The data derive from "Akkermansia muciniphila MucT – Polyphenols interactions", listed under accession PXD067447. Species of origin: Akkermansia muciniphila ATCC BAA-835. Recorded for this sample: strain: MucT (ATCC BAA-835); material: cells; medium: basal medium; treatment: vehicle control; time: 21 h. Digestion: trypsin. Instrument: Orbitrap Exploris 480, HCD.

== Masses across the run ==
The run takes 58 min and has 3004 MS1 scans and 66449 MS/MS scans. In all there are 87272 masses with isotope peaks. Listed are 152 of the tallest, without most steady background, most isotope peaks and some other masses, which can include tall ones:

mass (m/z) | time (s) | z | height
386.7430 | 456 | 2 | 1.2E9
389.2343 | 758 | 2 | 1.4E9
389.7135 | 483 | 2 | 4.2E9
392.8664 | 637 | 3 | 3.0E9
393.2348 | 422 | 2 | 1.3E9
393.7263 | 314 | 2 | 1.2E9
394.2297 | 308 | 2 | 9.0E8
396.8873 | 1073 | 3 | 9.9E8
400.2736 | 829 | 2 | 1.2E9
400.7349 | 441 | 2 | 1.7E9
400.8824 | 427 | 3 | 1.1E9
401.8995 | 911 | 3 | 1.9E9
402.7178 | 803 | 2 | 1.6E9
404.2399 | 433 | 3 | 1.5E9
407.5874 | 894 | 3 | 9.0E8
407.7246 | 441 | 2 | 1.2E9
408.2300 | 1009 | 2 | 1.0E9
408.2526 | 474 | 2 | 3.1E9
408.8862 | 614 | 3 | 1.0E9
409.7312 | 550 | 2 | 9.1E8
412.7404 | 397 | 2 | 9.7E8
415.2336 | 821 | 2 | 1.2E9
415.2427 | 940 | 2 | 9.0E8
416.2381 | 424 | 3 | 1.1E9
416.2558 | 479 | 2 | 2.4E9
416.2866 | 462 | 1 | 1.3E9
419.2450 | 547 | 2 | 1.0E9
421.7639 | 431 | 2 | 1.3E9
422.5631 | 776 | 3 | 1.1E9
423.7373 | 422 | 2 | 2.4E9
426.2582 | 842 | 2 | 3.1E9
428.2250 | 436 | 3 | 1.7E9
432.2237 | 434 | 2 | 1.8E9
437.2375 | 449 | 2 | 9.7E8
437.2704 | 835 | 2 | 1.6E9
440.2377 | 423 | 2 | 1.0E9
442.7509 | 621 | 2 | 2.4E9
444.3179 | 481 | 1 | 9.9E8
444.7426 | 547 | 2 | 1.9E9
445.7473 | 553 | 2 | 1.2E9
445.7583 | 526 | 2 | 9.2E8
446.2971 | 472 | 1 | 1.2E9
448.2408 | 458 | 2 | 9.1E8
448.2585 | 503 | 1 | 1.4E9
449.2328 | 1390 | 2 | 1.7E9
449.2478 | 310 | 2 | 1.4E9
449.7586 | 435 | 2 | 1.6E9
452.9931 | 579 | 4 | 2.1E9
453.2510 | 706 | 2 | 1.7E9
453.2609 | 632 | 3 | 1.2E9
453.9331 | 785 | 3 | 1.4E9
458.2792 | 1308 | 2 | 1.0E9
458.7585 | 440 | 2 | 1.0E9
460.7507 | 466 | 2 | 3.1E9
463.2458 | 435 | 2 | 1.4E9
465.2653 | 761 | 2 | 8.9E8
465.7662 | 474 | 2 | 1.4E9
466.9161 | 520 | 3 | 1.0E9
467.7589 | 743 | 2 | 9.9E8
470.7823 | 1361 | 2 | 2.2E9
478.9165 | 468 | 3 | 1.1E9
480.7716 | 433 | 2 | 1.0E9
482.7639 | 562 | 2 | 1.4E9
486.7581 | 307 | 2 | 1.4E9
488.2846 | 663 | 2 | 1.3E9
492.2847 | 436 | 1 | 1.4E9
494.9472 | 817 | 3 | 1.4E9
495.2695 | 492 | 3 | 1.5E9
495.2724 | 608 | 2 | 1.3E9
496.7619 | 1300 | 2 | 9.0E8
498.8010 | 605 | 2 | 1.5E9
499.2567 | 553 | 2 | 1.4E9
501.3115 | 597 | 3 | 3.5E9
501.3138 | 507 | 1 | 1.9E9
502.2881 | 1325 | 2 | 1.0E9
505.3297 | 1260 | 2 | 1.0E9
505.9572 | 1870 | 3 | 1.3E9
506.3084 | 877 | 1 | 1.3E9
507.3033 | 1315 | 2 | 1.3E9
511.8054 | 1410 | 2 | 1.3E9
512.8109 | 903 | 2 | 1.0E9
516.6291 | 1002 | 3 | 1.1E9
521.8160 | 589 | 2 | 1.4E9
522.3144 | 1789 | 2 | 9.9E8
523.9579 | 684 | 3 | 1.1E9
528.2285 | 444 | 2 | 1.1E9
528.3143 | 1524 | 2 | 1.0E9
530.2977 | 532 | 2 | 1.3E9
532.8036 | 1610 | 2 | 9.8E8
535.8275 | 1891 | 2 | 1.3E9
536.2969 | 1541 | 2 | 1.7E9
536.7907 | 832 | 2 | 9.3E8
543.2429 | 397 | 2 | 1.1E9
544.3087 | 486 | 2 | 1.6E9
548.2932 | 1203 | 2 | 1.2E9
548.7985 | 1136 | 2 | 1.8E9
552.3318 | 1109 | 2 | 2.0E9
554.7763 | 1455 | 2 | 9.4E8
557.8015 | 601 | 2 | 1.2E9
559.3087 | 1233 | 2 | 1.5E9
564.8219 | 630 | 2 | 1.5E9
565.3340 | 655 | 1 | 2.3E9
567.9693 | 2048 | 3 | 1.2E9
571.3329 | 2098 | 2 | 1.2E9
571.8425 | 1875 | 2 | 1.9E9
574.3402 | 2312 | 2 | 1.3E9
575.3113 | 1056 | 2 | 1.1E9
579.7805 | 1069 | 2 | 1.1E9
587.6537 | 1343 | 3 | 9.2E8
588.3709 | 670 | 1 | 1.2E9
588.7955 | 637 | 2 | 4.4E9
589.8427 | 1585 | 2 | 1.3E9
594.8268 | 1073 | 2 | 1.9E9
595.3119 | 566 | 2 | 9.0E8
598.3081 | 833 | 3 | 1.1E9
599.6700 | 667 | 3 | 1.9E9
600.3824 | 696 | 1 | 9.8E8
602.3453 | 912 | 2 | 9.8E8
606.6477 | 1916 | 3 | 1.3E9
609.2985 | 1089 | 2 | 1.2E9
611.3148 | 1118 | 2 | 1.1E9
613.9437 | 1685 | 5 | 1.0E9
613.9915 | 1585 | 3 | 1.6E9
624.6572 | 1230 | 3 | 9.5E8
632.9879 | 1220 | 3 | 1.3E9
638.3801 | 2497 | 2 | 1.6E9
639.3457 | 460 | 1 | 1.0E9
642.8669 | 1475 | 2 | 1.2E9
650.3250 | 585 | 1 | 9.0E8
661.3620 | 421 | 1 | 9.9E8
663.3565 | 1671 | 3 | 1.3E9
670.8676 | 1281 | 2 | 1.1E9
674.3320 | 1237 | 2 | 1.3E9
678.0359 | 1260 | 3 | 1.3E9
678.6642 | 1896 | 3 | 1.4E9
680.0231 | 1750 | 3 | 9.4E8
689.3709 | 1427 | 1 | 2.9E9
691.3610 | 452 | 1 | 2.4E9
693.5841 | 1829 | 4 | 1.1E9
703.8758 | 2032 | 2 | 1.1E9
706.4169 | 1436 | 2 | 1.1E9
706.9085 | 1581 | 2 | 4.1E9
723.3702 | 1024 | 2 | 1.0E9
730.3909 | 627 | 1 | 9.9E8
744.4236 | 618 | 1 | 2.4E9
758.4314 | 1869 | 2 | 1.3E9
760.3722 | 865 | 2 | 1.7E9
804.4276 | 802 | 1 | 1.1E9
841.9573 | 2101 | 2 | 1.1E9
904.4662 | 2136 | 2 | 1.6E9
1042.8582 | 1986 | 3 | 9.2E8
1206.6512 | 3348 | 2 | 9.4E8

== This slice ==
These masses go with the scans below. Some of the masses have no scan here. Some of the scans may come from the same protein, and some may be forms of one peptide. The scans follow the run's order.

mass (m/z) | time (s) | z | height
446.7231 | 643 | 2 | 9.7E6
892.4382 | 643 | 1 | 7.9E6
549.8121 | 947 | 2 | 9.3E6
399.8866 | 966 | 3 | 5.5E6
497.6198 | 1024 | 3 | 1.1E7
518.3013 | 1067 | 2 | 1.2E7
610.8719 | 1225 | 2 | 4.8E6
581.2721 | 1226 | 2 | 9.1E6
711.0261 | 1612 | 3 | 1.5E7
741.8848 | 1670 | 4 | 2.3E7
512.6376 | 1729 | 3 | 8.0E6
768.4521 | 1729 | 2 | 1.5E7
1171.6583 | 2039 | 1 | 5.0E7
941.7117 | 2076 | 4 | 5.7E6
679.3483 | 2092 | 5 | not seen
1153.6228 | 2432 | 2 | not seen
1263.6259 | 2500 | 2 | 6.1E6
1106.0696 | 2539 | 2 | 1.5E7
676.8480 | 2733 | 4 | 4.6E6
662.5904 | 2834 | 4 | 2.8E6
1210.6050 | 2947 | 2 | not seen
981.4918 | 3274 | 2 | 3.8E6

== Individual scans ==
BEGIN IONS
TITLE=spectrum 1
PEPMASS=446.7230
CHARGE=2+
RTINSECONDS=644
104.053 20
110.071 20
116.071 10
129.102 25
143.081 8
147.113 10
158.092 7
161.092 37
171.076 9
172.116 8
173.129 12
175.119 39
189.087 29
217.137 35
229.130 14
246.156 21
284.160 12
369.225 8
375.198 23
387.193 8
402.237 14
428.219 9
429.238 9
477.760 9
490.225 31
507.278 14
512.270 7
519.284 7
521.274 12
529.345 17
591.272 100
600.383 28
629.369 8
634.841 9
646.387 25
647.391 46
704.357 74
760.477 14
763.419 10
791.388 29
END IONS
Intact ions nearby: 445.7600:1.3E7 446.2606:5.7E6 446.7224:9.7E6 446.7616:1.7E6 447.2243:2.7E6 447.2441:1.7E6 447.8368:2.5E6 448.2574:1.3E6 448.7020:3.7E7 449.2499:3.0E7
ID: TSLTDEAR - confident, 99%
From: Type-4 uracil-DNA glycosylase (Amuc_1116, B2UR57)
Ions assigned: 158.092 is y1-NH3, 161.092 is a2, 171.076 is b2-H2O, 175.119 is y1, 189.087 is b2, 229.130 is y2-NH3, 246.156 is y2, 284.160 is b3-H2O, 375.198 is y3, 387.193 is y7-H2O^2, 490.225 is y4, 591.272 is y5, 704.357 is y6, 791.388 is y7

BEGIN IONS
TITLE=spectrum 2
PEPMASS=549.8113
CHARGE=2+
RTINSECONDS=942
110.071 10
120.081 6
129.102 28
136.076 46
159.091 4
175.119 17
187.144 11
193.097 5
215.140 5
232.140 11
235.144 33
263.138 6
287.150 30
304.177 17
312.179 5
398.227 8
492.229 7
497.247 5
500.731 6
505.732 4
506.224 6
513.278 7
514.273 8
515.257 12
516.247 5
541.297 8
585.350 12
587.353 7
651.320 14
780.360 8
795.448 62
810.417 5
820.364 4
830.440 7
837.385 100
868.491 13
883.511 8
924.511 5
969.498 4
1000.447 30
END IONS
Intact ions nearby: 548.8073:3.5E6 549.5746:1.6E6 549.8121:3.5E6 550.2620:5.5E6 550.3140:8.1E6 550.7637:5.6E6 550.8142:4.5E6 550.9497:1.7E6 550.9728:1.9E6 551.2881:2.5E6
ID: FRPALPNQR - fairly confident, 90%
From: Type-4 uracil-DNA glycosylase (Amuc_1116, B2UR57)
Ions assigned: 120.081 is F immonium, 175.119 is y1, 287.150 is b2-NH3, 304.177 is b2, 398.227 is y7^2, 497.247 is y4-NH3, 514.273 is y4, 541.297 is prec-NH3^2, 585.350 is b5, 795.448 is y7, 924.511 is b8
Looks chimeric with: VYGENNTFR/2 at m/z 550.26, with 263.138 is b2, 651.320 is y5, 780.360 is y6, 837.385 is y7, 1000.447 is y8

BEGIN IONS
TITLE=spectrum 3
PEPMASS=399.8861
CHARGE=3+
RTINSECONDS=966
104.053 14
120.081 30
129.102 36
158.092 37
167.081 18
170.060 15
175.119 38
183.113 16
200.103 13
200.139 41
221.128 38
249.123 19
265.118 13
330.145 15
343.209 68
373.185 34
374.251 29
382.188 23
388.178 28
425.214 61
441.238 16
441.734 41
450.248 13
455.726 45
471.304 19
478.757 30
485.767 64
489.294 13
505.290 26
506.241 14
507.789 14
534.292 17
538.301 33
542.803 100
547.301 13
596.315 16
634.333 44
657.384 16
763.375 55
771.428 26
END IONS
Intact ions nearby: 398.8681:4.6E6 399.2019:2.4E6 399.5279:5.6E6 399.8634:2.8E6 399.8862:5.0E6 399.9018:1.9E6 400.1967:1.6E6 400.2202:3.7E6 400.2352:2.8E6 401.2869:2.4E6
ID: NLAQNWKPAR - fairly confident, 90%
From: Type-4 uracil-DNA glycosylase (Amuc_1116, B2UR57)
Ions assigned: 158.092 is y1-NH3, 175.119 is y1, 200.139 is a2, 343.209 is y3, 441.734 is y7-NH3^2, 450.248 is y7^2, 471.304 is y4, 485.767 is y8^2, 657.384 is y5, 771.428 is y6
Looks chimeric with: NATFEEMAKR/3 at m/z 399.53, with 374.251 is y3, 505.290 is y4, 634.333 is y5, 763.375 is y6

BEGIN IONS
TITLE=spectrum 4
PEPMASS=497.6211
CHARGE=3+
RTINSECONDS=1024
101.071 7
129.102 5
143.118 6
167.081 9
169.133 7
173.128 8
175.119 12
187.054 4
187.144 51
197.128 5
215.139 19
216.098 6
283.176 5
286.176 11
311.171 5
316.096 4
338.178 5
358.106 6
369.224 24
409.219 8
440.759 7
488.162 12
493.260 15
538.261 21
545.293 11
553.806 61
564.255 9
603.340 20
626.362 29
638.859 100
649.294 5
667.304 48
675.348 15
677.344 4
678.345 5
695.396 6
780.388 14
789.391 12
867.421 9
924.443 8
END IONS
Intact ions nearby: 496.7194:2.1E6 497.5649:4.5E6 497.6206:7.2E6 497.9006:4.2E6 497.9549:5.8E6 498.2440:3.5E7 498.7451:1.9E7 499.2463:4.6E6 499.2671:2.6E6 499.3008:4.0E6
ID: TLAVPEHLRTPTR - confident, 99%
From: Replication-associated recombination protein A (Amuc_0027, B2UL85)
Ions assigned: 175.119 is y1, 187.144 is a2, 197.128 is b2-H2O, 215.139 is b2, 286.176 is b3, 440.759 is y7^2, 545.293 is y9-NH3^2, 553.806 is y9^2, 603.340 is y10^2, 638.859 is y11^2, 695.396 is y12^2
Looks chimeric with: AGSLEEYAR/2 at m/z 498.24, with 216.098 is b3, 409.219 is y3, 538.261 is y4, 667.304 is y5, 780.388 is y6, 867.421 is y7, 924.443 is y8

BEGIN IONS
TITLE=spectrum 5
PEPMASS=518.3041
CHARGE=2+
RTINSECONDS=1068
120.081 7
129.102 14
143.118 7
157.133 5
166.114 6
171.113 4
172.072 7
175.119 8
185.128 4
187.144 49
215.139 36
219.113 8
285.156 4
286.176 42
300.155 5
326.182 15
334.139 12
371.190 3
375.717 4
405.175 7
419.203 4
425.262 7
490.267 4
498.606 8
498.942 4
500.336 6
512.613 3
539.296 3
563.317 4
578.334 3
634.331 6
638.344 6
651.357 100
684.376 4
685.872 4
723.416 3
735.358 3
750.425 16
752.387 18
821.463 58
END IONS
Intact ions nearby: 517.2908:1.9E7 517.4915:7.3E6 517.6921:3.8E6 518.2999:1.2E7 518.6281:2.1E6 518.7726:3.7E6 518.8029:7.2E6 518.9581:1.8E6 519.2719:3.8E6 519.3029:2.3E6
Relative to scan 4, the neutral mass is about 455.25 Da lighter. Shared peaks include scan 4's b2, b3 and y1. Shifted by that mass, divided by the ion's charge: that scan's y9^2 to 326.182 (y5^2 here), y10^2 to 375.717 (y6^2 here).
ID: TLAVPEHLR - confident, 99%
From: Replication-associated recombination protein A (Amuc_0027, B2UL85)
Ions assigned: 143.118 is internal AV-CO, 157.133 is internal LA-CO, 171.113 is internal AV, 175.119 is y1, 185.128 is internal LA, 187.144 is a2, 215.139 is b2, 286.176 is b3, 326.182 is y5^2, 375.717 is y6^2, 425.262 is y3, 634.331 is y5-NH3, 651.357 is y5, 750.425 is y6, 821.463 is y7

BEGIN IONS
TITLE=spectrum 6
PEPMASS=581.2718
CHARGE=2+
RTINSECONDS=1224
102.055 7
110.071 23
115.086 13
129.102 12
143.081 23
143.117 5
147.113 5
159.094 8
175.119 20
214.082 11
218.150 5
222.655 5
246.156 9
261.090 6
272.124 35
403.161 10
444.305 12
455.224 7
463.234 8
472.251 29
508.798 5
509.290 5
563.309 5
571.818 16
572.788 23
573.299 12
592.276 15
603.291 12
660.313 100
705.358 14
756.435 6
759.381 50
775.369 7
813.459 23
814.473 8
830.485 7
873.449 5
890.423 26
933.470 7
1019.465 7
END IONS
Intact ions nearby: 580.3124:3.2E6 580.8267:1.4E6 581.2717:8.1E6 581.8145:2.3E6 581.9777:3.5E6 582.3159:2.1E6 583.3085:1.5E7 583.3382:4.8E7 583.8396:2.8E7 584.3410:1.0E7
ID: AAEMVGMPEAR - confident, 99%
From: Replication-associated recombination protein A (Amuc_0027, B2UL85)
Ions assigned: 102.055 is E immonium, 115.086 is a2, 143.081 is b2, 175.119 is y1, 246.156 is y2, 261.090 is internal EM, 272.124 is b3, 403.161 is b4, 455.224 is y4-NH3, 472.251 is y4, 603.291 is y5, 660.313 is y6, 759.381 is y7, 890.423 is y8, 1019.465 is y9

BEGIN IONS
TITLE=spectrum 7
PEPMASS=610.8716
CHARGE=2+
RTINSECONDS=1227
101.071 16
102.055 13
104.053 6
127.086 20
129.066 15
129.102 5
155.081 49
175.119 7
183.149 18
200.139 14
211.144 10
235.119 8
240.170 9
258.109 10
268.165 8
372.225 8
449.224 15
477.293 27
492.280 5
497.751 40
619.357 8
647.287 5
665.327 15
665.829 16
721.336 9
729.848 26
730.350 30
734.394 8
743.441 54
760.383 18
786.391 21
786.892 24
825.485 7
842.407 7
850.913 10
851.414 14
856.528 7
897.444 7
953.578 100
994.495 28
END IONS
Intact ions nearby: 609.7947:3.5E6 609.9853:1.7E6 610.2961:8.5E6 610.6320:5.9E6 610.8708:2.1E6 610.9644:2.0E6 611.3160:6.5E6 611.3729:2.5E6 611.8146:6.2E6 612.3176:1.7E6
ID: unknown

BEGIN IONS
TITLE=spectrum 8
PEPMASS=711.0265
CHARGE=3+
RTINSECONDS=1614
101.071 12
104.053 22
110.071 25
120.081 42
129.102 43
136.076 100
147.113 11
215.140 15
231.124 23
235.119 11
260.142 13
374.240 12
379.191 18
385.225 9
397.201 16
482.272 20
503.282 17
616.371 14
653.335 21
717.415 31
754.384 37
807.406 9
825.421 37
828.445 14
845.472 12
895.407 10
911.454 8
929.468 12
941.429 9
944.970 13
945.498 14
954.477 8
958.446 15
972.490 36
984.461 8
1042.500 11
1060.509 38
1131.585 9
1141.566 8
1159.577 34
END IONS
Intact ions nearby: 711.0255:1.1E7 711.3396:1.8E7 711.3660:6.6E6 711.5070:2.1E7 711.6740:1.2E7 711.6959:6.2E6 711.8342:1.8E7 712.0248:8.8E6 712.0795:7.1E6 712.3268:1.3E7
ID: ELNSLRDTMVFATGNPHTK - confident, 99%
From: Type-4 uracil-DNA glycosylase (Amuc_1116, B2UR57)
Ions assigned: 104.053 is M immonium, 110.071 is H immonium, 120.081 is F immonium, 129.102 is y1-H2O, 147.113 is y1, 215.140 is a2, 235.119 is internal PH, 482.272 is y4, 653.335 is y6, 754.384 is y7, 807.406 is y8-H2O, 825.421 is y8, 911.454 is b8-H2O, 929.468 is b8, 944.970 is y17^2, 954.477 is y9-H2O, 972.490 is y9, 984.461 is b18-NH3^2, 1042.500 is b9-H2O, 1060.509 is b9, 1131.585 is a10, 1141.566 is b10-H2O, 1159.577 is b10

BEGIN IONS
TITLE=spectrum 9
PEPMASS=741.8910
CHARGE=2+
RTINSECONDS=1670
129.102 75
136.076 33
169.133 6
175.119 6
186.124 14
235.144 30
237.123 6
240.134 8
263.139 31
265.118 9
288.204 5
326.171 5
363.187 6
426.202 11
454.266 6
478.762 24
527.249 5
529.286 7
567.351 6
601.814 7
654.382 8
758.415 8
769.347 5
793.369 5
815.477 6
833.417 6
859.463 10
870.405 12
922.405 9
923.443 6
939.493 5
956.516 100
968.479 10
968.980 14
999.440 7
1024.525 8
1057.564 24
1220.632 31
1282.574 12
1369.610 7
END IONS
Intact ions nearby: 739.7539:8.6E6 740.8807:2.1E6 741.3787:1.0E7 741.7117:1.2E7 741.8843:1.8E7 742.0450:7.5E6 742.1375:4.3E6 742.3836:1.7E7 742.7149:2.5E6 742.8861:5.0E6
ID: VYYTPTGNGLELR - fairly confident, 90%
From: Replication-associated recombination protein A (Amuc_0027, B2UL85)
Ions assigned: 136.076 is Y immonium, 175.119 is y1, 235.144 is a2, 237.123 is internal YT-CO, 263.139 is b2, 265.118 is internal YT, 288.204 is y2, 426.202 is b3, 478.762 is y9^2, 527.249 is b4, 529.286 is y10^2, 601.814 is y11-H2O^2, 758.415 is y7, 859.463 is y8, 939.493 is y9-NH3, 956.516 is y9, 1057.564 is y10, 1220.632 is y11
Looks chimeric with: TGKPVEKLSPWETGYWSEK/3 at m/z 741.38, with 363.187 is y3, 769.347 is y6, 870.405 is y7, 999.440 is y8, 1282.574 is y10, 1369.610 is y11

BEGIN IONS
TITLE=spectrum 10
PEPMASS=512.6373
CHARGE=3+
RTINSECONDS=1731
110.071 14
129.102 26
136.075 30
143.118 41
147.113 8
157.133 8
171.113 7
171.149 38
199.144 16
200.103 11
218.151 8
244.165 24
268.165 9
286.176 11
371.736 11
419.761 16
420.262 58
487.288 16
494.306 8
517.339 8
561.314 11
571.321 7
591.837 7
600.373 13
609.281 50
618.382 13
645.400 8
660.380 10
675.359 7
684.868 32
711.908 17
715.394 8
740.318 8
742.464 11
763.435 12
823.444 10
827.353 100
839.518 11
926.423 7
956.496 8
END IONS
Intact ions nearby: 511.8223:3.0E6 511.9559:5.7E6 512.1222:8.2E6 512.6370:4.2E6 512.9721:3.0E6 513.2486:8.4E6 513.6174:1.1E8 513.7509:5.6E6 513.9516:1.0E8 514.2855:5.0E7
ID: IPLAHAAVYLATAPK - confident, 99%
From: Replication-associated recombination protein A (Amuc_0027, B2UL85)
Ions assigned: 110.071 is H immonium, 129.102 is y1-H2O, 136.075 is Y immonium, 147.113 is y1, 244.165 is y2, 487.288 is y5, 571.321 is y11^2, 600.373 is y6, 711.908 is y14^2, 763.435 is y7
Looks chimeric with: VVSMPSFCR/2 at m/z 513.25, with 199.144 is b2, 286.176 is b3, 609.281 is y5, 740.318 is y6, 827.353 is y7, 926.423 is y8

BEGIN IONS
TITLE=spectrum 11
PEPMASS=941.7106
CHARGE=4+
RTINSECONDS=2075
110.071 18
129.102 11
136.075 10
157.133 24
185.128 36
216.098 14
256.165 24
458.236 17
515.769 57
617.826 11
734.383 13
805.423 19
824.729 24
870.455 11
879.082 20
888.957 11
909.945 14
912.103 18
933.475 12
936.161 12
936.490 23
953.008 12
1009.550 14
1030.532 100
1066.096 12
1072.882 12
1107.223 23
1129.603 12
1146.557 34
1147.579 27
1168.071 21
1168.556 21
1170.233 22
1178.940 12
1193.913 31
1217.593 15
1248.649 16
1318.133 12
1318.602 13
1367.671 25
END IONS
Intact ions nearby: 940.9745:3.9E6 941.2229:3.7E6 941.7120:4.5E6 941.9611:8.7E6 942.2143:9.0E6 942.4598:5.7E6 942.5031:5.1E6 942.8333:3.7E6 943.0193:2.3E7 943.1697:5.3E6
ID: LAAAGGADAARLEYLYSHDYPEHYVPQAYLPEGR - fairly confident, 90%
From: Replication-associated recombination protein A (Amuc_0027, B2UL85)
Ions assigned: 110.071 is H immonium, 136.075 is Y immonium, 157.133 is a2, 185.128 is b2, 256.165 is b3, 458.236 is y4, 515.769 is y9^2, 734.383 is y6, 805.423 is y7, 824.729 is b23^3, 879.082 is b24^3, 909.945 is y15^2, 912.103 is b25^3, 933.475 is y8, 1030.532 is y9, 1129.603 is y10, 1146.557 is y30^3, 1168.071 is b22^2, 1170.233 is y31^3, 1193.913 is y32^3, 1217.593 is y20^2, 1318.133 is b24^2, 1367.671 is b25^2

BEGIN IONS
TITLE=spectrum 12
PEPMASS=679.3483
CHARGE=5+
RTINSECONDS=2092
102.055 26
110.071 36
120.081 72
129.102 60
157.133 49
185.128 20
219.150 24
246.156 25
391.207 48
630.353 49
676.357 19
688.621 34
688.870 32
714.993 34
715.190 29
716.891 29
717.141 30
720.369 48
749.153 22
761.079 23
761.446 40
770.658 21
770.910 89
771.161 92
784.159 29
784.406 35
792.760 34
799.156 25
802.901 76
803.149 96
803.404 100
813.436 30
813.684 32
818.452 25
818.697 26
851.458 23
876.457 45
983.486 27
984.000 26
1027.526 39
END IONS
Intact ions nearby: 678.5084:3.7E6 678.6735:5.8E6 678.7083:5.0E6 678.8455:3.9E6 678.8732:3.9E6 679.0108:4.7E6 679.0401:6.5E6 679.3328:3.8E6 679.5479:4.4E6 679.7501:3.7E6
ID: ALADEVRGLGASRVDMEAEALNHLAAKADGDAR - tentative, 60% / something unlisted - tentative, 40%
From: Replication-associated recombination protein A (Amuc_0027, B2UL85), if the peptide is right
Ions assigned: 102.055 is E immonium, 110.071 is H immonium, 157.133 is a2, 185.128 is b2, 246.156 is y2, 676.357 is y13^2, 802.901 is y16-H2O^2, 803.404 is y8

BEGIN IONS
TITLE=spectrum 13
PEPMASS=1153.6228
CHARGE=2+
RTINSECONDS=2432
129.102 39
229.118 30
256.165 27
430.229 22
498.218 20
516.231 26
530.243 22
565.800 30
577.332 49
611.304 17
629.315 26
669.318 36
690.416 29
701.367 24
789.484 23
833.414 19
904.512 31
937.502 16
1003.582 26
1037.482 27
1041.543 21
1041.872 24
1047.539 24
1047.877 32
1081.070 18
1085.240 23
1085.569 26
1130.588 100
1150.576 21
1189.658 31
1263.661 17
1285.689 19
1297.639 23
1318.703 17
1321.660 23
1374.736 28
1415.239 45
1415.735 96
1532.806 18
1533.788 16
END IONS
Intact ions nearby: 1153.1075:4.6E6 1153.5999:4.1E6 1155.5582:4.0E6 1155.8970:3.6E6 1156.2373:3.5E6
ID: MIVALGGTAAVGLLGIQGSVSSM(ox)R isolated at M+2 - tentative, 40% / MIVALGGTAAVGLLGEQGSVSSMR isolated at M+2 - doubtful, 15% / something unlisted - tentative, 45%
Ions assigned (top candidate): 701.367 is y14-H2O^2, 1150.576 is y11, 1263.661 is y12

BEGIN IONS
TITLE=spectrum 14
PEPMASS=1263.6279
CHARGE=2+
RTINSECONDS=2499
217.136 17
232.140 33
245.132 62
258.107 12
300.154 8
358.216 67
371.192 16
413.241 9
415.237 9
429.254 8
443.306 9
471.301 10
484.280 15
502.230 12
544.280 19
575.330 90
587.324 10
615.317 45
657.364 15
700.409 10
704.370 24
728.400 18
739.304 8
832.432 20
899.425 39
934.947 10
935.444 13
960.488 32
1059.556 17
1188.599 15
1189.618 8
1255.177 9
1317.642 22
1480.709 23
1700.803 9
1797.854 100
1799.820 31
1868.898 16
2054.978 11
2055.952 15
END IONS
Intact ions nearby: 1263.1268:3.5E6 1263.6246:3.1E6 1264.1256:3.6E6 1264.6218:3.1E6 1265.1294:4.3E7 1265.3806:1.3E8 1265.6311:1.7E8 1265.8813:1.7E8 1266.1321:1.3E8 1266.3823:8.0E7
ID: LMLIGEAPGYYEEVQQEPFVGR isolated at M+1 - confident, 99%
From: Type-4 uracil-DNA glycosylase (Amuc_1116, B2UR57)
Ions assigned: 217.136 is a2, 232.140 is y2, 245.132 is b2, 258.107 is internal QE, 300.154 is internal IGE, 358.216 is b3, 371.192 is internal IGEA, 413.241 is internal LIGE, 415.237 is internal MLIG, 443.306 is a4, 471.301 is b4, 502.230 is internal QEPF, 575.330 is y5, 657.364 is b6, 700.409 is a7, 704.370 is y6, 728.400 is b7, 832.432 is y7, 899.425 is y15^2, 934.947 is y16^2, 935.444 is y16^2 isotope, 960.488 is y8, 1059.556 is y9, 1188.599 is y10, 1317.642 is y11, 1480.709 is y12, 1700.803 is y14, 1797.854 is y15

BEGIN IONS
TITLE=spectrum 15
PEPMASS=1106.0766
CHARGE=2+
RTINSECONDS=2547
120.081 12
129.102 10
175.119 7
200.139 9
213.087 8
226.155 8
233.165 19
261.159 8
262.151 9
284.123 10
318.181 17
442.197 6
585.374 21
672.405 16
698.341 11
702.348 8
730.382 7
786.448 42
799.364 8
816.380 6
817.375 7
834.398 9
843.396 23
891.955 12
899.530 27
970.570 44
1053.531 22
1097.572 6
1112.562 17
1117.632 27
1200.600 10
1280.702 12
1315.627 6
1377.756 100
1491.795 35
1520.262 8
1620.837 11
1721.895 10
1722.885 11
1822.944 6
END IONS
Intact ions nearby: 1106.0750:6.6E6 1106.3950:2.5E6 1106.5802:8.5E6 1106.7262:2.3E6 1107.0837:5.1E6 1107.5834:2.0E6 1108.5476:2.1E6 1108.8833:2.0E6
ID: FIGATTENPYFAINSPLLSR - confident, 99%
From: Replication-associated recombination protein A (Amuc_0027, B2UL85)
Ions assigned: 120.081 is F immonium, 175.119 is y1, 233.165 is a2, 261.159 is b2, 262.151 is y2, 318.181 is b3, 442.197 is internal TENP, 585.374 is y5, 672.405 is y6, 702.348 is b7-H2O, 786.448 is y7, 817.375 is b8-NH3, 834.398 is b8, 899.530 is y8, 970.570 is y9, 1097.572 is prec-NH3^2, 1117.632 is y10, 1280.702 is y11, 1377.756 is y12, 1491.795 is y13, 1620.837 is y14, 1721.895 is y15, 1722.885 is y15 isotope, 1822.944 is y16

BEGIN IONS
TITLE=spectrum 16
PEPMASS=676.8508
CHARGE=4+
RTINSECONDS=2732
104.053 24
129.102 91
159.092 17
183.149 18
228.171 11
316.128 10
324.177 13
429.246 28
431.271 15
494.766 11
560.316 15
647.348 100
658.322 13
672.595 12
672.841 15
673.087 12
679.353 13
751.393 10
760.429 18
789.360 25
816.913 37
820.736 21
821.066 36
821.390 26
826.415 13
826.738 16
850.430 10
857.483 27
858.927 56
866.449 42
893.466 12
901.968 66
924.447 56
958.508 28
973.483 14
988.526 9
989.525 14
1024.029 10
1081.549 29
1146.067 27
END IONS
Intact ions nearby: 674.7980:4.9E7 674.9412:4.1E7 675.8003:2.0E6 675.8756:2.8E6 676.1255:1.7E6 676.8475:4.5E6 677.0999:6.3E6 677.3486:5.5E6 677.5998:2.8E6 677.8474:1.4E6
ID: KVWEDMLAVMERLDMPISEKQR - fairly confident, 90%
From: Type-4 uracil-DNA glycosylase (Amuc_1116, B2UR57)
Ions assigned: 104.053 is M immonium, 159.092 is W immonium, 228.171 is b2, 316.128 is internal WE, 324.177 is y5^2, 429.246 is y7^2, 431.271 is y3, 494.766 is y8^2, 560.316 is y4, 647.348 is y5, 658.322 is b5, 672.595 is prec-NH3^4, 672.841 is prec-NH3^4 isotope, 673.087 is prec-NH3^4 2nd isotope, 751.393 is y12^2, 760.429 is y6, 789.360 is b6, 816.913 is y13^2, 857.483 is y7, 858.927 is b14^2, 866.449 is y14^2, 901.968 is y15^2, 924.447 is b15^2, 958.508 is y16^2, 973.483 is b8, 988.526 is y8, 1024.029 is y17^2, 1081.549 is y18^2, 1146.067 is y19^2

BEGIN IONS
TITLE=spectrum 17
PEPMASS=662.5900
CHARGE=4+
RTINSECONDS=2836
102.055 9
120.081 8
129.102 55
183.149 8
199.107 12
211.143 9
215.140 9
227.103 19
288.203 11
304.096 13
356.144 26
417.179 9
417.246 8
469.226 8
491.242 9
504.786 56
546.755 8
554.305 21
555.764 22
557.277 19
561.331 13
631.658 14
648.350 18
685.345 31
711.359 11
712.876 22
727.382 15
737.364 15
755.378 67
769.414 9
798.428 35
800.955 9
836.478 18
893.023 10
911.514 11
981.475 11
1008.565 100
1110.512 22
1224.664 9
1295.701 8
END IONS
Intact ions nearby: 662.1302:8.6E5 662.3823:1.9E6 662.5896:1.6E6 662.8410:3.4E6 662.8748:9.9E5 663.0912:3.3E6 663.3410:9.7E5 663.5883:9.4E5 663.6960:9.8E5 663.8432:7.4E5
ID: TNNRAPTPEEIEACLPIIMHEIR - confident, 99%
From: Type-4 uracil-DNA glycosylase (Amuc_1116, B2UR57)
Ions assigned: 102.055 is E immonium, 183.149 is internal LP-CO, 199.107 is internal PT, 211.143 is internal LP, 227.103 is internal PE, 288.203 is y2, 304.096 is internal EAC, 356.144 is internal PEE, 417.179 is internal IEAC, 417.246 is y3, 469.226 is internal PEEI, 491.242 is b9^2, 504.786 is y8^2, 546.755 is b10-H2O^2, 554.305 is y4, 555.764 is b10^2, 557.277 is b5, 561.331 is y9^2, 631.658 is y16^3, 648.350 is y11^2, 685.345 is y5, 712.876 is y12^2, 727.382 is a7, 737.364 is b7-H2O, 755.378 is b7, 769.414 is y13^2, 798.428 is y6, 911.514 is y7, 981.475 is b9, 1008.565 is y8, 1110.512 is b10, 1224.664 is y10, 1295.701 is y11

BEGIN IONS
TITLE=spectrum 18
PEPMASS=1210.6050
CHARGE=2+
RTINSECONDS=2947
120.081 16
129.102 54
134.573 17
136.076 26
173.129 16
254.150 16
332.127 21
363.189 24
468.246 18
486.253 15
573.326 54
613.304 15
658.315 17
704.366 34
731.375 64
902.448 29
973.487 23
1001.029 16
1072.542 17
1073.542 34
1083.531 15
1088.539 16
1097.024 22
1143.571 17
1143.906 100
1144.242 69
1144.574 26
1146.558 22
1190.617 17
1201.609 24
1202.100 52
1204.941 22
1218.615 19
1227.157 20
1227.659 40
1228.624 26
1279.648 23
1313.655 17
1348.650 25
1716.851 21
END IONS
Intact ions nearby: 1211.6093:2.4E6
ID: KVWEDMLAVMERLDMPISEK - fairly confident, 90%
From: Type-4 uracil-DNA glycosylase (Amuc_1116, B2UR57)
Ions assigned: 129.102 is y1-H2O, 363.189 is y3, 573.326 is y5, 658.315 is b5, 704.366 is y6, 902.448 is b7, 973.487 is b8, 1072.542 is b9, 1097.024 is y18^2, 1146.558 is y19^2, 1201.609 is prec-H2O^2, 1202.100 is prec-NH3^2, 1348.650 is y11, 1716.851 is b14

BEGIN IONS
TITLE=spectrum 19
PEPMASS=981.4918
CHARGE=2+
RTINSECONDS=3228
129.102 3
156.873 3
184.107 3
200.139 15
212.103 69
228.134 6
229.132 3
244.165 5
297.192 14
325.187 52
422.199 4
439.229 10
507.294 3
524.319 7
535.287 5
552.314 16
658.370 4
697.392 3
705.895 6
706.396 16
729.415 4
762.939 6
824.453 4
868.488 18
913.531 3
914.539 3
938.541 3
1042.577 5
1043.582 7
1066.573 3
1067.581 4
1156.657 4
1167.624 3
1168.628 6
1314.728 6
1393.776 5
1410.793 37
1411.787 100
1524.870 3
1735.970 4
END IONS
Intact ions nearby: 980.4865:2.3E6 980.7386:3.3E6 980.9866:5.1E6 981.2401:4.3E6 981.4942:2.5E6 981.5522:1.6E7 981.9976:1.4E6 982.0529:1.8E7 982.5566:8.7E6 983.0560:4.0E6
ID: no reliable match
Some peaks fit a peptide that may have been co-isolated: NLPNIPGTIEALAALETPK/2 at m/z 981.55, with 228.134 is b2, 244.165 is y2, 325.187 is b3, 439.229 is b4, 552.314 is b5, 729.415 is y7, 913.531 is y9, 1042.577 is y10, 1410.793 is y14

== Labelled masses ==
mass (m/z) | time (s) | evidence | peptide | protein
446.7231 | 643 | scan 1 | TSLTDEAR | Type-4 uracil-DNA glycosylase (B2UR57)
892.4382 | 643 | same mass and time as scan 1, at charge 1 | TSLTDEAR | Type-4 uracil-DNA glycosylase (B2UR57)
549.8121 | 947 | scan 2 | FRPALPNQR | Type-4 uracil-DNA glycosylase (B2UR57)
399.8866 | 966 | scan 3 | NLAQNWKPAR | Type-4 uracil-DNA glycosylase (B2UR57)
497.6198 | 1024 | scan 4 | TLAVPEHLRTPTR | Replication-associated recombination protein A (B2UL85)
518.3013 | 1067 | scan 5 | TLAVPEHLR | Replication-associated recombination protein A (B2UL85)
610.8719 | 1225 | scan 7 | not assigned | -
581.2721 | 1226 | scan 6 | AAEMVGMPEAR | Replication-associated recombination protein A (B2UL85)
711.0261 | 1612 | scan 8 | ELNSLRDTMVFATGNPHTK | Type-4 uracil-DNA glycosylase (B2UR57)
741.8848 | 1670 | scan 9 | VYYTPTGNGLELR | Replication-associated recombination protein A (B2UL85)
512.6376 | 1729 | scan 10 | IPLAHAAVYLATAPK | Replication-associated recombination protein A (B2UL85)
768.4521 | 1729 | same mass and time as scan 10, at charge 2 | IPLAHAAVYLATAPK | Replication-associated recombination protein A (B2UL85)
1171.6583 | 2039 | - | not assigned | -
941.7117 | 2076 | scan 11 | LAAAGGADAARLEYLYSHDYPEHYVPQAYLPEGR | Replication-associated recombination protein A (B2UL85)
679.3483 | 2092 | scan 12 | ALADEVRGLGASRVDMEAEALNHLAAKADGDAR (uncertain) | Replication-associated recombination protein A (B2UL85), if the peptide is right
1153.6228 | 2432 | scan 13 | MIVALGGTAAVGLLGIQGSVSSM(ox)R isolated at M+2 (only a guess) | -
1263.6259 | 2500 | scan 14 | LMLIGEAPGYYEEVQQEPFVGR isolated at M+1 | Type-4 uracil-DNA glycosylase (B2UR57)
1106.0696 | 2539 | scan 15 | FIGATTENPYFAINSPLLSR | Replication-associated recombination protein A (B2UL85)
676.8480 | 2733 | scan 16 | KVWEDMLAVMERLDMPISEKQR | Type-4 uracil-DNA glycosylase (B2UR57)
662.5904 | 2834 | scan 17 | TNNRAPTPEEIEACLPIIMHEIR | Type-4 uracil-DNA glycosylase (B2UR57)
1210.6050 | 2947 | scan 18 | KVWEDMLAVMERLDMPISEK | Type-4 uracil-DNA glycosylase (B2UR57)
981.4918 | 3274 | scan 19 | not assigned | -

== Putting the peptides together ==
- Scans 1, 2, 3, 8, 14, 16, 17 and 18: 8 peptides of Type-4 uracil-DNA glycosylase (Amuc_1116, B2UR57). These scans cover residues 24-31, 109-159, 186-217 and 277-298 of its 305 residues.
- Scans 4, 5, 6, 9, 10, 11 and 15: 7 peptides of Replication-associated recombination protein A (Amuc_0027, B2UL85). These scans cover residues 148-167, 331-356, 376-388 and 391-437 of its 459 residues. Scan 12 may belong here too.